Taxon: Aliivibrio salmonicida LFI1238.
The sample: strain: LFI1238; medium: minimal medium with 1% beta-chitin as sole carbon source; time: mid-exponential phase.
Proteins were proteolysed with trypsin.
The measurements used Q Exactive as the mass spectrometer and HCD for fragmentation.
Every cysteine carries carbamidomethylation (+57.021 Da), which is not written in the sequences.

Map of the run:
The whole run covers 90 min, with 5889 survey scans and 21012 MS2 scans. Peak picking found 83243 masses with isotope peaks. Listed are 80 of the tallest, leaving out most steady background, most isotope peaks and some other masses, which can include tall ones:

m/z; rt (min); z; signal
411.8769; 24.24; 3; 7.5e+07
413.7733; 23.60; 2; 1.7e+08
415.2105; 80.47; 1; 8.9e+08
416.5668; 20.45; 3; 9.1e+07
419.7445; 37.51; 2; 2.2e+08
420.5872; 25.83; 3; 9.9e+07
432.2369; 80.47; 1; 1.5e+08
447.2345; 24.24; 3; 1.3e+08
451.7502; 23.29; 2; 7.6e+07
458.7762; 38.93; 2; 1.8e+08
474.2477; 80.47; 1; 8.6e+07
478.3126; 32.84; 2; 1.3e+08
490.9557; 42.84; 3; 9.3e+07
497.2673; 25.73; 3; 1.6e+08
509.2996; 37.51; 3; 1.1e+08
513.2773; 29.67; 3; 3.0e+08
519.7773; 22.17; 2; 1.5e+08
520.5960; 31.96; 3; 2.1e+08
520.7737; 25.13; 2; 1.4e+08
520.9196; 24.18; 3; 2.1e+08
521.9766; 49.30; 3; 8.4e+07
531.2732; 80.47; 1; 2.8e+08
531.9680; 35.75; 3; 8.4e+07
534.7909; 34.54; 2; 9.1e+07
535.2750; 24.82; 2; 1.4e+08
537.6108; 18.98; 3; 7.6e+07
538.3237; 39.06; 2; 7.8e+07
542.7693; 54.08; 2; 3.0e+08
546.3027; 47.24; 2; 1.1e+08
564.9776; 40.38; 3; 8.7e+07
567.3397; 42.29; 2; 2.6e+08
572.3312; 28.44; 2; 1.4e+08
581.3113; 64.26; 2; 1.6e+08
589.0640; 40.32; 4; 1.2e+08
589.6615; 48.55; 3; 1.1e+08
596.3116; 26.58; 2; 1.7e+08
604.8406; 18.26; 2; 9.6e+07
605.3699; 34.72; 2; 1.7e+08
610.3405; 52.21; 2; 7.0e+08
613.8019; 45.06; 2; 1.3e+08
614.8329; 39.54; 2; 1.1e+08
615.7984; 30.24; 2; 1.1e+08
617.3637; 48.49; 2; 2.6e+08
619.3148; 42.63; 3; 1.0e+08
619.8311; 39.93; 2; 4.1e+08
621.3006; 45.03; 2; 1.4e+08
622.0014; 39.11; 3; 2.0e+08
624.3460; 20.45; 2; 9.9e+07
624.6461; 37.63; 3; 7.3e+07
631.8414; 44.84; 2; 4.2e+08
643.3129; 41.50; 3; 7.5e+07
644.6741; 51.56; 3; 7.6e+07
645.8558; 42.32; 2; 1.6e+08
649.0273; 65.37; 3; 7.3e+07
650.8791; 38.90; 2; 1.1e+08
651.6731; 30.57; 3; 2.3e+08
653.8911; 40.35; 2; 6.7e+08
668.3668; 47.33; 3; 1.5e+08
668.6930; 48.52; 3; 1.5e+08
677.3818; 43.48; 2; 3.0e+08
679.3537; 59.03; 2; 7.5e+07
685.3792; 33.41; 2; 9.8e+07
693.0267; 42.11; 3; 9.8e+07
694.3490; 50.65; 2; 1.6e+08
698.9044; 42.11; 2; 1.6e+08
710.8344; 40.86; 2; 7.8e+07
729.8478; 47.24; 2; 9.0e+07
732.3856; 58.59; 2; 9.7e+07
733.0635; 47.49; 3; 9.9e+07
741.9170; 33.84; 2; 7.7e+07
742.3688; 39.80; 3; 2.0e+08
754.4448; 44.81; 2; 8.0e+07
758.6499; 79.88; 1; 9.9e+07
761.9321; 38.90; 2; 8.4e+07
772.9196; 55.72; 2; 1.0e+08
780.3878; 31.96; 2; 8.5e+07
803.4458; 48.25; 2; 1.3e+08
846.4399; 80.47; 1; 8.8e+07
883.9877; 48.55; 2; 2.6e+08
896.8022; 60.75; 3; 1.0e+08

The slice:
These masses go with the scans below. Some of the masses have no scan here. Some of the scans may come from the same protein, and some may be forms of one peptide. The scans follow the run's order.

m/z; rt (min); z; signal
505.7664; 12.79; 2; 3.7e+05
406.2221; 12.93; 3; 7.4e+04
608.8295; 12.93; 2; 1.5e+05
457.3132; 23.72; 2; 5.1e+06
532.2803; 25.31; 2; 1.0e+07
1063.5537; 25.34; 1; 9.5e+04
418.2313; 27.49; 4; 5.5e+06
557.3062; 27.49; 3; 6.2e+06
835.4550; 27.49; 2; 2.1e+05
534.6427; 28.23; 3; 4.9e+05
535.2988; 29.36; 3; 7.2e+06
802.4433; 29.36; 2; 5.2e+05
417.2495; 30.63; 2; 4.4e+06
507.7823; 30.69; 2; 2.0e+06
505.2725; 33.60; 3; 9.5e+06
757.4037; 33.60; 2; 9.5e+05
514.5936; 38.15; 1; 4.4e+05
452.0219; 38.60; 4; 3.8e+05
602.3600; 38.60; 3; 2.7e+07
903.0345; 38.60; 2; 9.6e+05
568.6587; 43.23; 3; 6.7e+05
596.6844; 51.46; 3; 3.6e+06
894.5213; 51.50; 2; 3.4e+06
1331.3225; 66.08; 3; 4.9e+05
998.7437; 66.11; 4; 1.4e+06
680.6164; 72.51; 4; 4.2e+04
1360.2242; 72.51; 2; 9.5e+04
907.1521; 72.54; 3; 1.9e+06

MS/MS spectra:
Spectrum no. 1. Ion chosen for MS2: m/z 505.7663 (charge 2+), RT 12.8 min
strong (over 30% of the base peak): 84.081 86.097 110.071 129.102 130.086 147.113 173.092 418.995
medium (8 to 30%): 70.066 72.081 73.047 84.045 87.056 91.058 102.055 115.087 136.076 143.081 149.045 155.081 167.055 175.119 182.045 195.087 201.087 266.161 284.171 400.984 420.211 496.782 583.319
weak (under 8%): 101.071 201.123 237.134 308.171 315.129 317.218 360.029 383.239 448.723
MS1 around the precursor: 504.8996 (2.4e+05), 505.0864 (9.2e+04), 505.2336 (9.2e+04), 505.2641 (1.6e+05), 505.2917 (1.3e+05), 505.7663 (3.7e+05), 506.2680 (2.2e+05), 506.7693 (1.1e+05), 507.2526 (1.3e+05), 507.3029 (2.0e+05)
Proposed peptide: AENLHEGLK, 99%
Peak assignments: 84.045 = E-H2O immonium, 84.081 = K-NH3 immonium, 86.097 = L/I immonium, 87.056 = N immonium, 102.055 = E immonium, 110.071 = H immonium, 129.102 = y(1)-H2O, 130.086 = y(1)-NH3, 147.113 = y(1), 173.092 = a(2), 201.087 = b(2), 315.129 = b(3), 317.218 = y(3), 583.319 = y(5)

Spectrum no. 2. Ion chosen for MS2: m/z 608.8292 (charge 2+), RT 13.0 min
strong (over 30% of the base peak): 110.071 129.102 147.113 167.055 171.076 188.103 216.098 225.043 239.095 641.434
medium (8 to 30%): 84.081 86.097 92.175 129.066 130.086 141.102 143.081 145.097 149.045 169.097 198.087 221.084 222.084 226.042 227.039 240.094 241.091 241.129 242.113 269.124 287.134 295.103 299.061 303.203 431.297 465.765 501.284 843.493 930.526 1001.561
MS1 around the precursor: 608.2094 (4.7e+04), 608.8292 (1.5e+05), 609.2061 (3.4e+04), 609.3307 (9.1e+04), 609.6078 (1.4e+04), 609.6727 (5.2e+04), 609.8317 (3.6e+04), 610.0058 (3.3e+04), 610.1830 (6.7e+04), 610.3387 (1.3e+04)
Proposed peptide: NTASSDPIKGVK, 99%
Peak assignments: 84.081 = K-NH3 immonium, 86.097 = L/I immonium, 129.102 = y(1)-H2O, 130.086 = y(1)-NH3, 147.113 = y(1), 188.103 = a(2), 198.087 = b(2)-H2O, 216.098 = b(2), 269.124 = b(3)-H2O, 287.134 = b(3), 303.203 = y(3), 431.297 = y(4), 465.765 = y(9)(2+), 501.284 = y(10)(2+), 641.434 = y(6), 843.493 = y(8), 930.526 = y(9), 1001.561 = y(10)

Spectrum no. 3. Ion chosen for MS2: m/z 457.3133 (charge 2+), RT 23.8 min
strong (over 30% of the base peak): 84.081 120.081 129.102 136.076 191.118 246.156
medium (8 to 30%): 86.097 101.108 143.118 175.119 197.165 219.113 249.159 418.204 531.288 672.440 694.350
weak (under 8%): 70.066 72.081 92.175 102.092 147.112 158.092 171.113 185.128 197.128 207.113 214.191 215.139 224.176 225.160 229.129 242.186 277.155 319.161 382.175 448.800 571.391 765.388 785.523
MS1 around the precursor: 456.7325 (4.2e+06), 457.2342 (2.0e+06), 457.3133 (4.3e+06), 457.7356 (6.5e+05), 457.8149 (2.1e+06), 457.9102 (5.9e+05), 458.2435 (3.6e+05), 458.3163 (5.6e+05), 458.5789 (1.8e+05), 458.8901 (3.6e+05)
Proposed peptide: KITLGLIR, 99%
Peak assignments: 84.081 = K-NH3 immonium, 86.097 = L/I immonium, 101.108 = a(1), 158.092 = y(1)-NH3, 175.119 = y(1), 214.191 = a(2), 224.176 = b(2)-H2O, 225.160 = b(2)-NH3, 242.186 = b(2), 448.800 = precursor-NH3(2+), 571.391 = y(5), 672.440 = y(6), 785.523 = y(7)
Likely also present: FAYLGDAR (2+), giving 219.113 = b(2), 246.156 = y(2), 382.175 = b(3), 418.204 = y(4), 531.288 = y(5), 694.350 = y(6), 765.388 = y(7)

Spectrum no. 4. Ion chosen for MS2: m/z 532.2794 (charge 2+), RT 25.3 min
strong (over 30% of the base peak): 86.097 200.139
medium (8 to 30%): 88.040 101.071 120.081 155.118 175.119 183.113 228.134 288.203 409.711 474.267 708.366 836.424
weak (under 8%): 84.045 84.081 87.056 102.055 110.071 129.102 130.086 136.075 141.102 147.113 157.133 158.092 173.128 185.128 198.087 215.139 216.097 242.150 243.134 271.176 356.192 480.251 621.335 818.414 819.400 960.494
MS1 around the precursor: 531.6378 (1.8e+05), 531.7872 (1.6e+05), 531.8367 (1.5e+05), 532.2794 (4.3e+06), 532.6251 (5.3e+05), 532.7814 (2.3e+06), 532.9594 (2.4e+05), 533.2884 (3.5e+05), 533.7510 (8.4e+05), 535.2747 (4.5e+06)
Proposed peptide: NIQSFGELR, 99%
Peak assignments: 84.045 = E-H2O immonium, 86.097 = L/I immonium, 87.056 = a(1), 101.071 = Q immonium, 102.055 = E immonium, 120.081 = F immonium, 158.092 = y(1)-NH3, 175.119 = y(1), 198.087 = internal QS-H2O, 200.139 = a(2), 215.139 = internal EL-CO, 216.097 = internal QS, 228.134 = b(2), 242.150 = internal IQ, 243.134 = internal EL, 271.176 = y(2)-NH3, 288.203 = y(2), 356.192 = b(3), 409.711 = y(7)-H2O(2+), 474.267 = y(4), 621.335 = y(5), 708.366 = y(6), 818.414 = y(7)-H2O, 819.400 = y(7)-NH3, 836.424 = y(7)

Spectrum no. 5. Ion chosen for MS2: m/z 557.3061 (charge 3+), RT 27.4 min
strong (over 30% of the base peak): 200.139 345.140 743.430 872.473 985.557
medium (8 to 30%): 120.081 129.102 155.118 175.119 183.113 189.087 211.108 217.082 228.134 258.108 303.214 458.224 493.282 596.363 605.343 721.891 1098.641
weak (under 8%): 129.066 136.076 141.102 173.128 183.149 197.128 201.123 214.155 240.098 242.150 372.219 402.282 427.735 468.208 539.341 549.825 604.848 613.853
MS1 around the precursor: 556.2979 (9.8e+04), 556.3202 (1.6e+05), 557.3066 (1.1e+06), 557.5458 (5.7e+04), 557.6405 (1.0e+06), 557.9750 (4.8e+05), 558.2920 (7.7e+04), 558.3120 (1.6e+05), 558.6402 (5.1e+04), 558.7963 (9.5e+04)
Proposed peptide: NLSEQIIEFGHVKR, 99%
Peak assignments: 120.081 = F immonium, 173.128 = internal LS-CO, 175.119 = y(1), 183.113 = internal LS-H2O, 189.087 = internal SE-CO, 200.139 = a(2), 201.123 = internal LS, 211.108 = b(2)-NH3, 214.155 = internal QI-CO, 217.082 = internal SE, 228.134 = b(2), 240.098 = internal EQ-H2O, 242.150 = internal QI, 258.108 = internal EQ, 303.214 = y(2), 345.140 = internal SEQ, 372.219 = y(6)(2+), 402.282 = y(3), 427.735 = y(7)-H2O(2+), 458.224 = internal LSEQ, 493.282 = y(8)(2+), 539.341 = y(4), 549.825 = y(9)(2+), 596.363 = y(5), 604.848 = y(10)-H2O(2+), 605.343 = y(10)-NH3(2+), 613.853 = y(10)(2+), 721.891 = y(12)(2+), 743.430 = y(6), 872.473 = y(7), 985.557 = y(8), 1098.641 = y(9)

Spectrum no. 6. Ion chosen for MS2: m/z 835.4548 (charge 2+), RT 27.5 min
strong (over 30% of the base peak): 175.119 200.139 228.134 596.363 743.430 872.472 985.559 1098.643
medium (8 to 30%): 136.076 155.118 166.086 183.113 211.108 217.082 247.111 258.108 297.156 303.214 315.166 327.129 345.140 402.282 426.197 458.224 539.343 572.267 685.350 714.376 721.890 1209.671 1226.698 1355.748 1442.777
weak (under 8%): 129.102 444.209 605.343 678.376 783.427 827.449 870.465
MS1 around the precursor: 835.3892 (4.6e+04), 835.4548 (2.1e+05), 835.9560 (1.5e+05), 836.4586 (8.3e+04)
The same neutral mass as scan 5, in a different charge state and at about the same time. Shared peaks include scan 5's y(3), y(4), y(5), y(6), y(7), y(8), y(9) and y(12)(2+).
Proposed peptide: NLSEQIIEFGHVKR, 99%
Peak assignments: 175.119 = y(1), 200.139 = a(2), 211.108 = b(2)-NH3, 217.082 = internal SE, 228.134 = b(2), 258.108 = internal EQ, 297.156 = b(3)-H2O, 303.214 = y(2), 315.166 = b(3), 327.129 = internal SEQ-H2O, 345.140 = internal SEQ, 402.282 = y(3), 426.197 = b(4)-H2O, 444.209 = b(4), 458.224 = internal LSEQ, 539.343 = y(4), 572.267 = b(5), 596.363 = y(5), 605.343 = y(10)-NH3(2+), 678.376 = y(11)(2+), 685.350 = b(6), 721.890 = y(12)(2+), 743.430 = y(6), 872.472 = y(7), 985.559 = y(8), 1098.643 = y(9), 1209.671 = y(10)-NH3, 1226.698 = y(10), 1355.748 = y(11), 1442.777 = y(12)

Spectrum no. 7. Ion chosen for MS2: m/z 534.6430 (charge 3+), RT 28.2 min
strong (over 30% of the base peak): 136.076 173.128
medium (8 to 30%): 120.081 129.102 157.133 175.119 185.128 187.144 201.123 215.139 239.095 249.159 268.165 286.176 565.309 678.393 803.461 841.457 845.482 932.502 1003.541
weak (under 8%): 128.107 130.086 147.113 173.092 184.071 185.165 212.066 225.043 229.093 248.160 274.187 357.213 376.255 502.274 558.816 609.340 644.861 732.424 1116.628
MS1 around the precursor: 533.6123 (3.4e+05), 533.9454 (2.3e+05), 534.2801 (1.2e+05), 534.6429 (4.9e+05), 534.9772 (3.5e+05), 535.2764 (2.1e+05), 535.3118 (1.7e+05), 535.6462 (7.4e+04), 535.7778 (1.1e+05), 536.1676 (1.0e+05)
Proposed peptide: TVIATLAEADQIKTK, 99%
Peak assignments: 129.102 = y(1)-H2O, 130.086 = y(1)-NH3, 147.113 = y(1), 157.133 = internal IA-CO, 173.092 = internal AT, 173.128 = a(2), 185.128 = internal IA, 187.144 = internal TL-CO, 201.123 = b(2), 215.139 = internal TL, 248.160 = y(2), 268.165 = internal IAT-H2O, 286.176 = internal IAT, 357.213 = internal ATLA, 376.255 = y(3), 502.274 = y(9)(2+), 558.816 = y(10)(2+), 609.340 = y(11)(2+), 644.861 = y(12)(2+), 732.424 = y(6), 803.461 = y(7), 932.502 = y(8), 1003.541 = y(9), 1116.628 = y(10)

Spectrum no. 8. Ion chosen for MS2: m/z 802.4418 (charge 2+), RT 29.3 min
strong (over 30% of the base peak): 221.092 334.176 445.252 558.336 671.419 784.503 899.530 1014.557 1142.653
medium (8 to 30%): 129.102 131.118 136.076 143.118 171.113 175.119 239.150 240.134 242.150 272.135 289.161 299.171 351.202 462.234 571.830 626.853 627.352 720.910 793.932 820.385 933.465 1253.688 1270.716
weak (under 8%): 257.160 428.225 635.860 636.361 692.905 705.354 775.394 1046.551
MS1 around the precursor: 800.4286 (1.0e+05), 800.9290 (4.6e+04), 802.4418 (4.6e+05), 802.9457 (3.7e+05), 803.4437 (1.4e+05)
Proposed peptide: YGLQKDDIIIGVNR, 99%
Peak assignments: 136.076 = Y immonium, 143.118 = internal GL-CO, 171.113 = internal GL, 175.119 = y(1), 221.092 = b(2), 242.150 = internal LQ, 257.160 = internal QK, 272.135 = y(2)-NH3, 289.161 = y(2), 299.171 = internal GLQ, 334.176 = b(3), 428.225 = y(4)-NH3, 445.252 = y(4), 462.234 = b(4), 558.336 = y(5), 571.830 = y(10)(2+), 626.853 = y(11)-H2O(2+), 627.352 = y(11)-NH3(2+), 635.860 = y(11)(2+), 636.361 = y(11)(2+)+i, 671.419 = y(6), 705.354 = b(6), 720.910 = y(13)(2+), 784.503 = y(7), 793.932 = precursor-NH3(2+), 820.385 = b(7), 899.530 = y(8), 933.465 = b(8), 1014.557 = y(9), 1046.551 = b(9), 1142.653 = y(10), 1253.688 = y(11)-NH3, 1270.716 = y(11)

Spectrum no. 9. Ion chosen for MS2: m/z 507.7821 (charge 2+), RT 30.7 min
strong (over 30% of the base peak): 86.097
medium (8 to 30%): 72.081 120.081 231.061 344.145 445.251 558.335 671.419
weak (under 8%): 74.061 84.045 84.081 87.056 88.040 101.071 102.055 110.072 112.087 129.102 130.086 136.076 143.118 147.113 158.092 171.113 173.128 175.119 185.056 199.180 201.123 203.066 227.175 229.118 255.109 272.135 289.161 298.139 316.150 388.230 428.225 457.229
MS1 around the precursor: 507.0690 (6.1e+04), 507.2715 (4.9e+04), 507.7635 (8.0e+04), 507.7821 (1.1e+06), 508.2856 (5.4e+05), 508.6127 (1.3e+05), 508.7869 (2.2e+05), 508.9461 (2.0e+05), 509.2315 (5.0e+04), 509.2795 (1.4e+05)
Relative to scan 8, the neutral mass is about 589.32 Da lighter. Shared peaks include that scan's y(1), y(2), y(4), y(5) and y(6). Shifted by that mass: scan 8's b(7) to 231.061 (b(2) here), b(8) to 344.145 (b(3) here), b(9) to 457.229 (b(4) here).
Proposed peptide: DDIIIGVNR, 99%
Peak assignments: 72.081 = V immonium, 86.097 = L/I immonium, 87.056 = N immonium, 88.040 = a(1), 112.087 = R-NH3 immonium, 143.118 = internal IG-CO, 158.092 = y(1)-NH3, 171.113 = internal IG, 175.119 = y(1), 199.180 = internal II-CO, 201.123 = internal DI-CO, 203.066 = a(2), 227.175 = internal II, 229.118 = internal DI, 231.061 = b(2), 272.135 = y(2)-NH3, 289.161 = y(2), 316.150 = a(3), 344.145 = b(3), 388.230 = y(3), 428.225 = y(4)-NH3, 445.251 = y(4), 457.229 = b(4), 558.335 = y(5), 671.419 = y(6)

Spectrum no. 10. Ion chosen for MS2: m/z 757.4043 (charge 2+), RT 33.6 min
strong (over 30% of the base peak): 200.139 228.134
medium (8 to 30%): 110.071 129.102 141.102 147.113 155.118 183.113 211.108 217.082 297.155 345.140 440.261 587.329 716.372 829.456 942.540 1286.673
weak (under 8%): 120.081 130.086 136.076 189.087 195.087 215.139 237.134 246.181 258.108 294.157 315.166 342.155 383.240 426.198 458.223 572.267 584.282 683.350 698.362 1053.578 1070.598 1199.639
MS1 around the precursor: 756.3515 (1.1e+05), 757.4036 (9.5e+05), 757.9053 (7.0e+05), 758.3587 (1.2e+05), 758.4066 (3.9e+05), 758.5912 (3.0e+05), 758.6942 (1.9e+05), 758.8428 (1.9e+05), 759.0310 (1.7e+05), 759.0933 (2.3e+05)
Relative to scan 6, this peptide measures about 156.10 Da lighter. Shared peaks include scan 6's b(2), b(3) and b(5). Moved by the same mass: scan 6's y(2) to 147.113 (y(1) here), y(3) to 246.181 (y(2) here), y(4) to 383.240 (y(3) here), y(5) to 440.261 (y(4) here), y(6) to 587.329 (y(5) here).
Proposed peptide: NLSEQIIEFGHVK, 99%
Peak assignments: 110.071 = H immonium, 120.081 = F immonium, 129.102 = y(1)-H2O, 130.086 = y(1)-NH3, 147.113 = y(1), 189.087 = internal SE-CO, 195.087 = internal GH, 200.139 = a(2), 211.108 = b(2)-NH3, 217.082 = internal SE, 228.134 = b(2), 237.134 = internal HV, 246.181 = y(2), 258.108 = internal EQ, 294.157 = internal GHV, 297.155 = b(3)-H2O, 315.166 = b(3), 342.155 = internal FGH, 345.140 = internal SEQ, 383.240 = y(3), 426.198 = b(4)-H2O, 440.261 = y(4), 458.223 = internal LSEQ, 572.267 = b(5), 587.329 = y(5), 698.362 = y(6)-H2O, 716.372 = y(6), 829.456 = y(7), 942.540 = y(8), 1053.578 = y(9)-NH3, 1070.598 = y(9), 1199.639 = y(10), 1286.673 = y(11)

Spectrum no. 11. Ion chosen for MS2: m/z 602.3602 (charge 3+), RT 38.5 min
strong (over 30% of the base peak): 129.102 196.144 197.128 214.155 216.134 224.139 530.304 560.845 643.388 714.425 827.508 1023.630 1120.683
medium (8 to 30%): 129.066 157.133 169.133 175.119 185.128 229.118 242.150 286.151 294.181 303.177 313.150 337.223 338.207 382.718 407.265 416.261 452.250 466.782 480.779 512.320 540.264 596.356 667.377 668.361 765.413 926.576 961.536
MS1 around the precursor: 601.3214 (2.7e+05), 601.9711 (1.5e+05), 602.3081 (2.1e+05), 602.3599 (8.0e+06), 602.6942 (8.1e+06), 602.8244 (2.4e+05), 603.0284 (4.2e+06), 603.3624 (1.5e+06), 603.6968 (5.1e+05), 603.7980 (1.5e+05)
Proposed peptide: QLLDSKPPVLALNIQR, 99%
Peak assignments: 157.133 = internal LA-CO, 169.133 = internal PV-CO, 175.119 = y(1), 185.128 = internal LA, 197.128 = internal PV, 214.155 = a(2), 216.134 = internal SK, 224.139 = b(2)-H2O, 229.118 = internal LD, 242.150 = b(2), 286.151 = y(2)-NH3, 294.181 = internal PPV, 303.177 = y(2), 337.223 = b(3)-H2O, 338.207 = b(3)-NH3, 382.718 = b(7)-H2O(2+), 407.265 = internal PPVL, 416.261 = y(3), 452.250 = b(4)-H2O, 480.779 = b(9)-H2O(2+), 512.320 = y(9)(2+), 530.304 = y(4), 540.264 = b(5)-NH3, 560.845 = y(10)(2+), 596.356 = precursor-H2O(3+), 643.388 = y(5), 667.377 = b(6)-H2O, 668.361 = b(6)-NH3, 714.425 = y(6), 765.413 = b(7)-NH3, 827.508 = y(7), 926.576 = y(8), 961.536 = b(9)-NH3, 1023.630 = y(9), 1120.683 = y(10)

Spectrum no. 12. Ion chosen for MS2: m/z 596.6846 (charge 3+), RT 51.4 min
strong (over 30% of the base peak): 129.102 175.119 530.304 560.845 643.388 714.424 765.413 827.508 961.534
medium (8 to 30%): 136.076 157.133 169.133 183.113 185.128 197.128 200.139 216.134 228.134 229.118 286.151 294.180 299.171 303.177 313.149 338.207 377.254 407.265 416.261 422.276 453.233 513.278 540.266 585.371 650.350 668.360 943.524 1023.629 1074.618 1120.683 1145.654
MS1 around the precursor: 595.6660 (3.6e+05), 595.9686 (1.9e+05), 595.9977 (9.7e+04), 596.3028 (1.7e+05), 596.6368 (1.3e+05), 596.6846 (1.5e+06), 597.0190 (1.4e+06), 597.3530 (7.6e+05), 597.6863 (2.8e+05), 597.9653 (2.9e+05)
Against scan 11, this peptide measures about 17.03 Da lighter. The peaks in common include scan 11's y(3), y(4), y(5), y(6), y(7), y(9), y(10) and y(10)(2+).
Proposed peptide: [-17.0265]-QLLDSKPPVLALNIQR, 99%
Peak assignments: 157.133 = internal LA-CO, 175.119 = y(1), 185.128 = internal LA, 197.128 = a(2), 200.139 = internal LN-CO, 216.134 = internal SK, 228.134 = internal LN, 229.118 = internal LD, 286.151 = y(2)-NH3, 294.180 = internal PPV, 299.171 = internal ALN, 303.177 = y(2), 338.207 = b(3), 407.265 = internal PPVL, 416.261 = y(3), 422.276 = internal KPPV, 453.233 = b(4), 513.278 = y(4)-NH3, 530.304 = y(4), 540.266 = b(5), 560.845 = y(10)(2+), 643.388 = y(5), 650.350 = b(6)-H2O, 668.360 = b(6), 714.424 = y(6), 765.413 = b(7), 827.508 = y(7), 943.524 = b(9)-H2O, 961.534 = b(9), 1023.629 = y(9), 1074.618 = b(10), 1120.683 = y(10), 1145.654 = b(11)

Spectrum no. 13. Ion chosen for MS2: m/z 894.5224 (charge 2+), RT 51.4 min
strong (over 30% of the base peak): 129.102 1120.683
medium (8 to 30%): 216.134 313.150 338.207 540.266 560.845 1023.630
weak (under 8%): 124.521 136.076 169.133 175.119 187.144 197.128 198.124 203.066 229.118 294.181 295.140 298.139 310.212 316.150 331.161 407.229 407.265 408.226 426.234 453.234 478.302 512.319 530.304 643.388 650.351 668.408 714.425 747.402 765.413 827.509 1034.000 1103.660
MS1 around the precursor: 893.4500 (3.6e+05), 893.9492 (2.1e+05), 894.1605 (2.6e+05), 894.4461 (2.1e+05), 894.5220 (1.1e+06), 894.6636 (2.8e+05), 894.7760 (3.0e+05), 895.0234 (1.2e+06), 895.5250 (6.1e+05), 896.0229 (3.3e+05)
The same neutral mass as scan 12, at another charge and at about the same time. Recurring here: scan 12's y(1), y(4), y(5), y(6), y(7), y(9), y(10) and y(10)(2+).
Proposed peptide: [-17.0265]-QLLDSKPPVLALNIQR, 99%
Peak assignments: 175.119 = y(1), 197.128 = a(2), 198.124 = internal SK-H2O, 203.066 = internal DS, 216.134 = internal SK, 229.118 = internal LD, 294.181 = internal PPV, 298.139 = internal LDS-H2O, 310.212 = a(3), 313.150 = internal DSK-H2O, 316.150 = internal LDS, 331.161 = internal DSK, 338.207 = b(3), 407.265 = internal PPVL, 453.234 = b(4), 478.302 = internal PPVLA, 512.319 = y(9)(2+), 530.304 = y(4), 540.266 = b(5), 560.845 = y(10)(2+), 643.388 = y(5), 650.351 = b(6)-H2O, 668.408 = y(12)(2+), 714.425 = y(6), 747.402 = b(7)-H2O, 765.413 = b(7), 827.509 = y(7), 1023.630 = y(9), 1103.660 = y(10)-NH3, 1120.683 = y(10)

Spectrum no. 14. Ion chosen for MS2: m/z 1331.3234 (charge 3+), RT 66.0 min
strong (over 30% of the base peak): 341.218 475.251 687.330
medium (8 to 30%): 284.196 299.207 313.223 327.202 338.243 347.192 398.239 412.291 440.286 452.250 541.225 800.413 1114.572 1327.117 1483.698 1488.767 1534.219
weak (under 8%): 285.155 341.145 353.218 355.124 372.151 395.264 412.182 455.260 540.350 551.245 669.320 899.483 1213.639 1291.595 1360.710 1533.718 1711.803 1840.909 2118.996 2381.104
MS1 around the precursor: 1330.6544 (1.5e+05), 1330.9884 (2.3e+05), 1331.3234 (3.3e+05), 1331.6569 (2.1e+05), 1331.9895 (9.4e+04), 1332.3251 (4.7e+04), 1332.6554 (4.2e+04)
Proposed peptide: GILGVQGGELTAELAEAFDYDTNHGAFVSQVLPDGAAEK isolated at M+2, 90%
Peak assignments: 284.196 = b(3), 285.155 = internal GVQ, 313.223 = a(4), 341.145 = internal PDGA, 341.218 = b(4), 347.192 = y(3), 372.151 = internal QGGE, 398.239 = internal LGVQ, 412.182 = internal PDGAA, 412.291 = a(5), 440.286 = b(5), 475.251 = y(5), 541.225 = internal PDGAAE, 669.320 = y(7)-H2O, 687.330 = y(7), 800.413 = y(8), 899.483 = y(9), 1114.572 = y(11), 1213.639 = y(12), 1360.710 = y(13), 1488.767 = y(15), 1533.718 = y(29)(2+), 1534.219 = y(29)(2+)+i, 1711.803 = y(33)(2+), 1840.909 = y(18), 2118.996 = y(20), 2381.104 = y(22)

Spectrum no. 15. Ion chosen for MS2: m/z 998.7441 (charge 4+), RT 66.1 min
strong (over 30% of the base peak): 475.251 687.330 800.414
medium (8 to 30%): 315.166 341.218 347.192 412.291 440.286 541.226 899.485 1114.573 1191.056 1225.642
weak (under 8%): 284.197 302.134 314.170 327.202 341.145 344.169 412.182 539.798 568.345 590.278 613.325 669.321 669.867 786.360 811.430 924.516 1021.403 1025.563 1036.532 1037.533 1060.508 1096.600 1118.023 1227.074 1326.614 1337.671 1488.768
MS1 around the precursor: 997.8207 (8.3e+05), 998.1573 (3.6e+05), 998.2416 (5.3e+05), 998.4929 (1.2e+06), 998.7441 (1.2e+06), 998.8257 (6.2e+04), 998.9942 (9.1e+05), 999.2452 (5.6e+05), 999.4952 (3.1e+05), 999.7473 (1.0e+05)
Proposed peptide: GILGVQGGELTAELAEAFDYDTNHGAFVSQVLPDGAAEK isolated at M+2, 98%
Peak assignments: 284.197 = b(3), 302.134 = internal TAE, 314.170 = internal AEL, 315.166 = internal VSQ, 341.145 = internal PDGA, 341.218 = b(4), 344.169 = y(7)(2+), 347.192 = y(3), 412.182 = internal PDGAA, 412.291 = a(5), 440.286 = b(5), 475.251 = y(5), 541.226 = internal PDGAAE, 568.345 = b(6), 590.278 = y(6), 669.321 = y(7)-H2O, 687.330 = y(7), 800.414 = y(8), 811.430 = b(9), 899.485 = y(9), 924.516 = b(10), 1025.563 = b(11), 1060.508 = y(30)(3+), 1096.600 = b(12), 1114.573 = y(11), 1191.056 = y(22)(2+), 1225.642 = b(13), 1326.614 = y(25)(2+), 1488.768 = y(15)

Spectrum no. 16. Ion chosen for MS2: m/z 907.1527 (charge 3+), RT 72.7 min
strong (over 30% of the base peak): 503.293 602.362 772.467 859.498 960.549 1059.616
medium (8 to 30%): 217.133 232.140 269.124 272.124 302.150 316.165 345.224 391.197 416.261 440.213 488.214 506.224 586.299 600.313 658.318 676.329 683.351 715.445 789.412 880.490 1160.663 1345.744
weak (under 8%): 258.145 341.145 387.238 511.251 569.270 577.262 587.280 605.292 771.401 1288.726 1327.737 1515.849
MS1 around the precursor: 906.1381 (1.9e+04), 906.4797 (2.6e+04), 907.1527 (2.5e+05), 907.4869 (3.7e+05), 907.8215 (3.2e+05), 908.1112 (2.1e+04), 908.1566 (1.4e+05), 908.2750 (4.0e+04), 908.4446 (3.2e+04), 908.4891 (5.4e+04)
Proposed peptide: VGDFSVAIGNPFGLGQTVTSGIVSALGR, 99%
Peak assignments: 232.140 = y(2), 258.145 = internal SVA, 269.124 = internal GNP, 272.124 = b(3), 302.150 = internal PFG, 345.224 = y(3), 416.261 = y(4), 488.214 = b(5)-H2O, 503.293 = y(5), 506.224 = b(5), 587.280 = b(6)-H2O, 600.313 = internal PFGLGQ, 602.362 = y(6), 605.292 = b(6), 658.318 = b(7)-H2O, 676.329 = b(7), 715.445 = y(7), 771.401 = b(8)-H2O, 772.467 = y(8), 789.412 = b(8), 859.498 = y(9), 880.490 = y(18)(2+), 960.549 = y(10), 1059.616 = y(11), 1160.663 = y(12), 1288.726 = y(13), 1327.737 = y(14)-H2O, 1345.744 = y(14), 1515.849 = y(16)

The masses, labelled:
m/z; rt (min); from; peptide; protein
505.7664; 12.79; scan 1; AENLHEGLK; peptidase Do (B6ELY8)
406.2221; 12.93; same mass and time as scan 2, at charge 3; NTASSDPIKGVK; peptidase Do (B6ELY8)
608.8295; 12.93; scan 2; NTASSDPIKGVK; peptidase Do (B6ELY8)
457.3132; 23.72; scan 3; KITLGLIR; peptidase Do (B6ELY8)
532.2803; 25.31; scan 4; NIQSFGELR; peptidase Do (B6ELY8)
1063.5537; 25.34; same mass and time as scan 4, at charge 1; NIQSFGELR; peptidase Do (B6ELY8)
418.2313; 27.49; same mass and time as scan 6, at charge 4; NLSEQIIEFGHVKR; peptidase Do (B6ELY8)
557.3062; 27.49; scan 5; NLSEQIIEFGHVKR; peptidase Do (B6ELY8)
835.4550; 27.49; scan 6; NLSEQIIEFGHVKR; peptidase Do (B6ELY8)
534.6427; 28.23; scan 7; TVIATLAEADQIKTK; peptidase Do (B6ELY8)
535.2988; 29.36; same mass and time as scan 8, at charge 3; YGLQKDDIIIGVNR; peptidase Do (B6ELY8)
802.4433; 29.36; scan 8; YGLQKDDIIIGVNR; peptidase Do (B6ELY8)
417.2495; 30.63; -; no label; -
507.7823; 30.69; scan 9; DDIIIGVNR; peptidase Do (B6ELY8)
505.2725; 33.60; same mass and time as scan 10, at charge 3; NLSEQIIEFGHVK; peptidase Do (B6ELY8)
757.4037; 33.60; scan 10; NLSEQIIEFGHVK; peptidase Do (B6ELY8)
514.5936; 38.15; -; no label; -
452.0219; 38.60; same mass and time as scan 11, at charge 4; QLLDSKPPVLALNIQR; peptidase Do (B6ELY8)
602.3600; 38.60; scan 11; QLLDSKPPVLALNIQR; peptidase Do (B6ELY8)
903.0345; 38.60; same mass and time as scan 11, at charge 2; QLLDSKPPVLALNIQR; peptidase Do (B6ELY8)
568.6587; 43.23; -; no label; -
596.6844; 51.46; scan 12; [-17.0265]-QLLDSKPPVLALNIQR; peptidase Do (B6ELY8)
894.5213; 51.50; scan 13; [-17.0265]-QLLDSKPPVLALNIQR; peptidase Do (B6ELY8)
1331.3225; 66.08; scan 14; GILGVQGGELTAELAEAFDYDTNHGAFVSQVLPDGAAEK isolated at M+2; peptidase Do (B6ELY8)
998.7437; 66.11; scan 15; GILGVQGGELTAELAEAFDYDTNHGAFVSQVLPDGAAEK isolated at M+2; peptidase Do (B6ELY8)
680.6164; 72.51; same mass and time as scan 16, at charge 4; VGDFSVAIGNPFGLGQTVTSGIVSALGR; peptidase Do (B6ELY8)
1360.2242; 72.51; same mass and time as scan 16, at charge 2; VGDFSVAIGNPFGLGQTVTSGIVSALGR; peptidase Do (B6ELY8)
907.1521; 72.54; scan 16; VGDFSVAIGNPFGLGQTVTSGIVSALGR; peptidase Do (B6ELY8)

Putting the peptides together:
- Scans 1, 2, 3, 4, 5, 6, 7, 8, 9, 10, 11, 12, 13, 14, 15 and 16: 12 peptides of peptidase Do (VSAL_I2667, B6ELY8). These scans cover residues 164-191, 253-305, 321-329, 340-347, 353-376, 382-393, 406-419 and 430-445 of its 455 residues.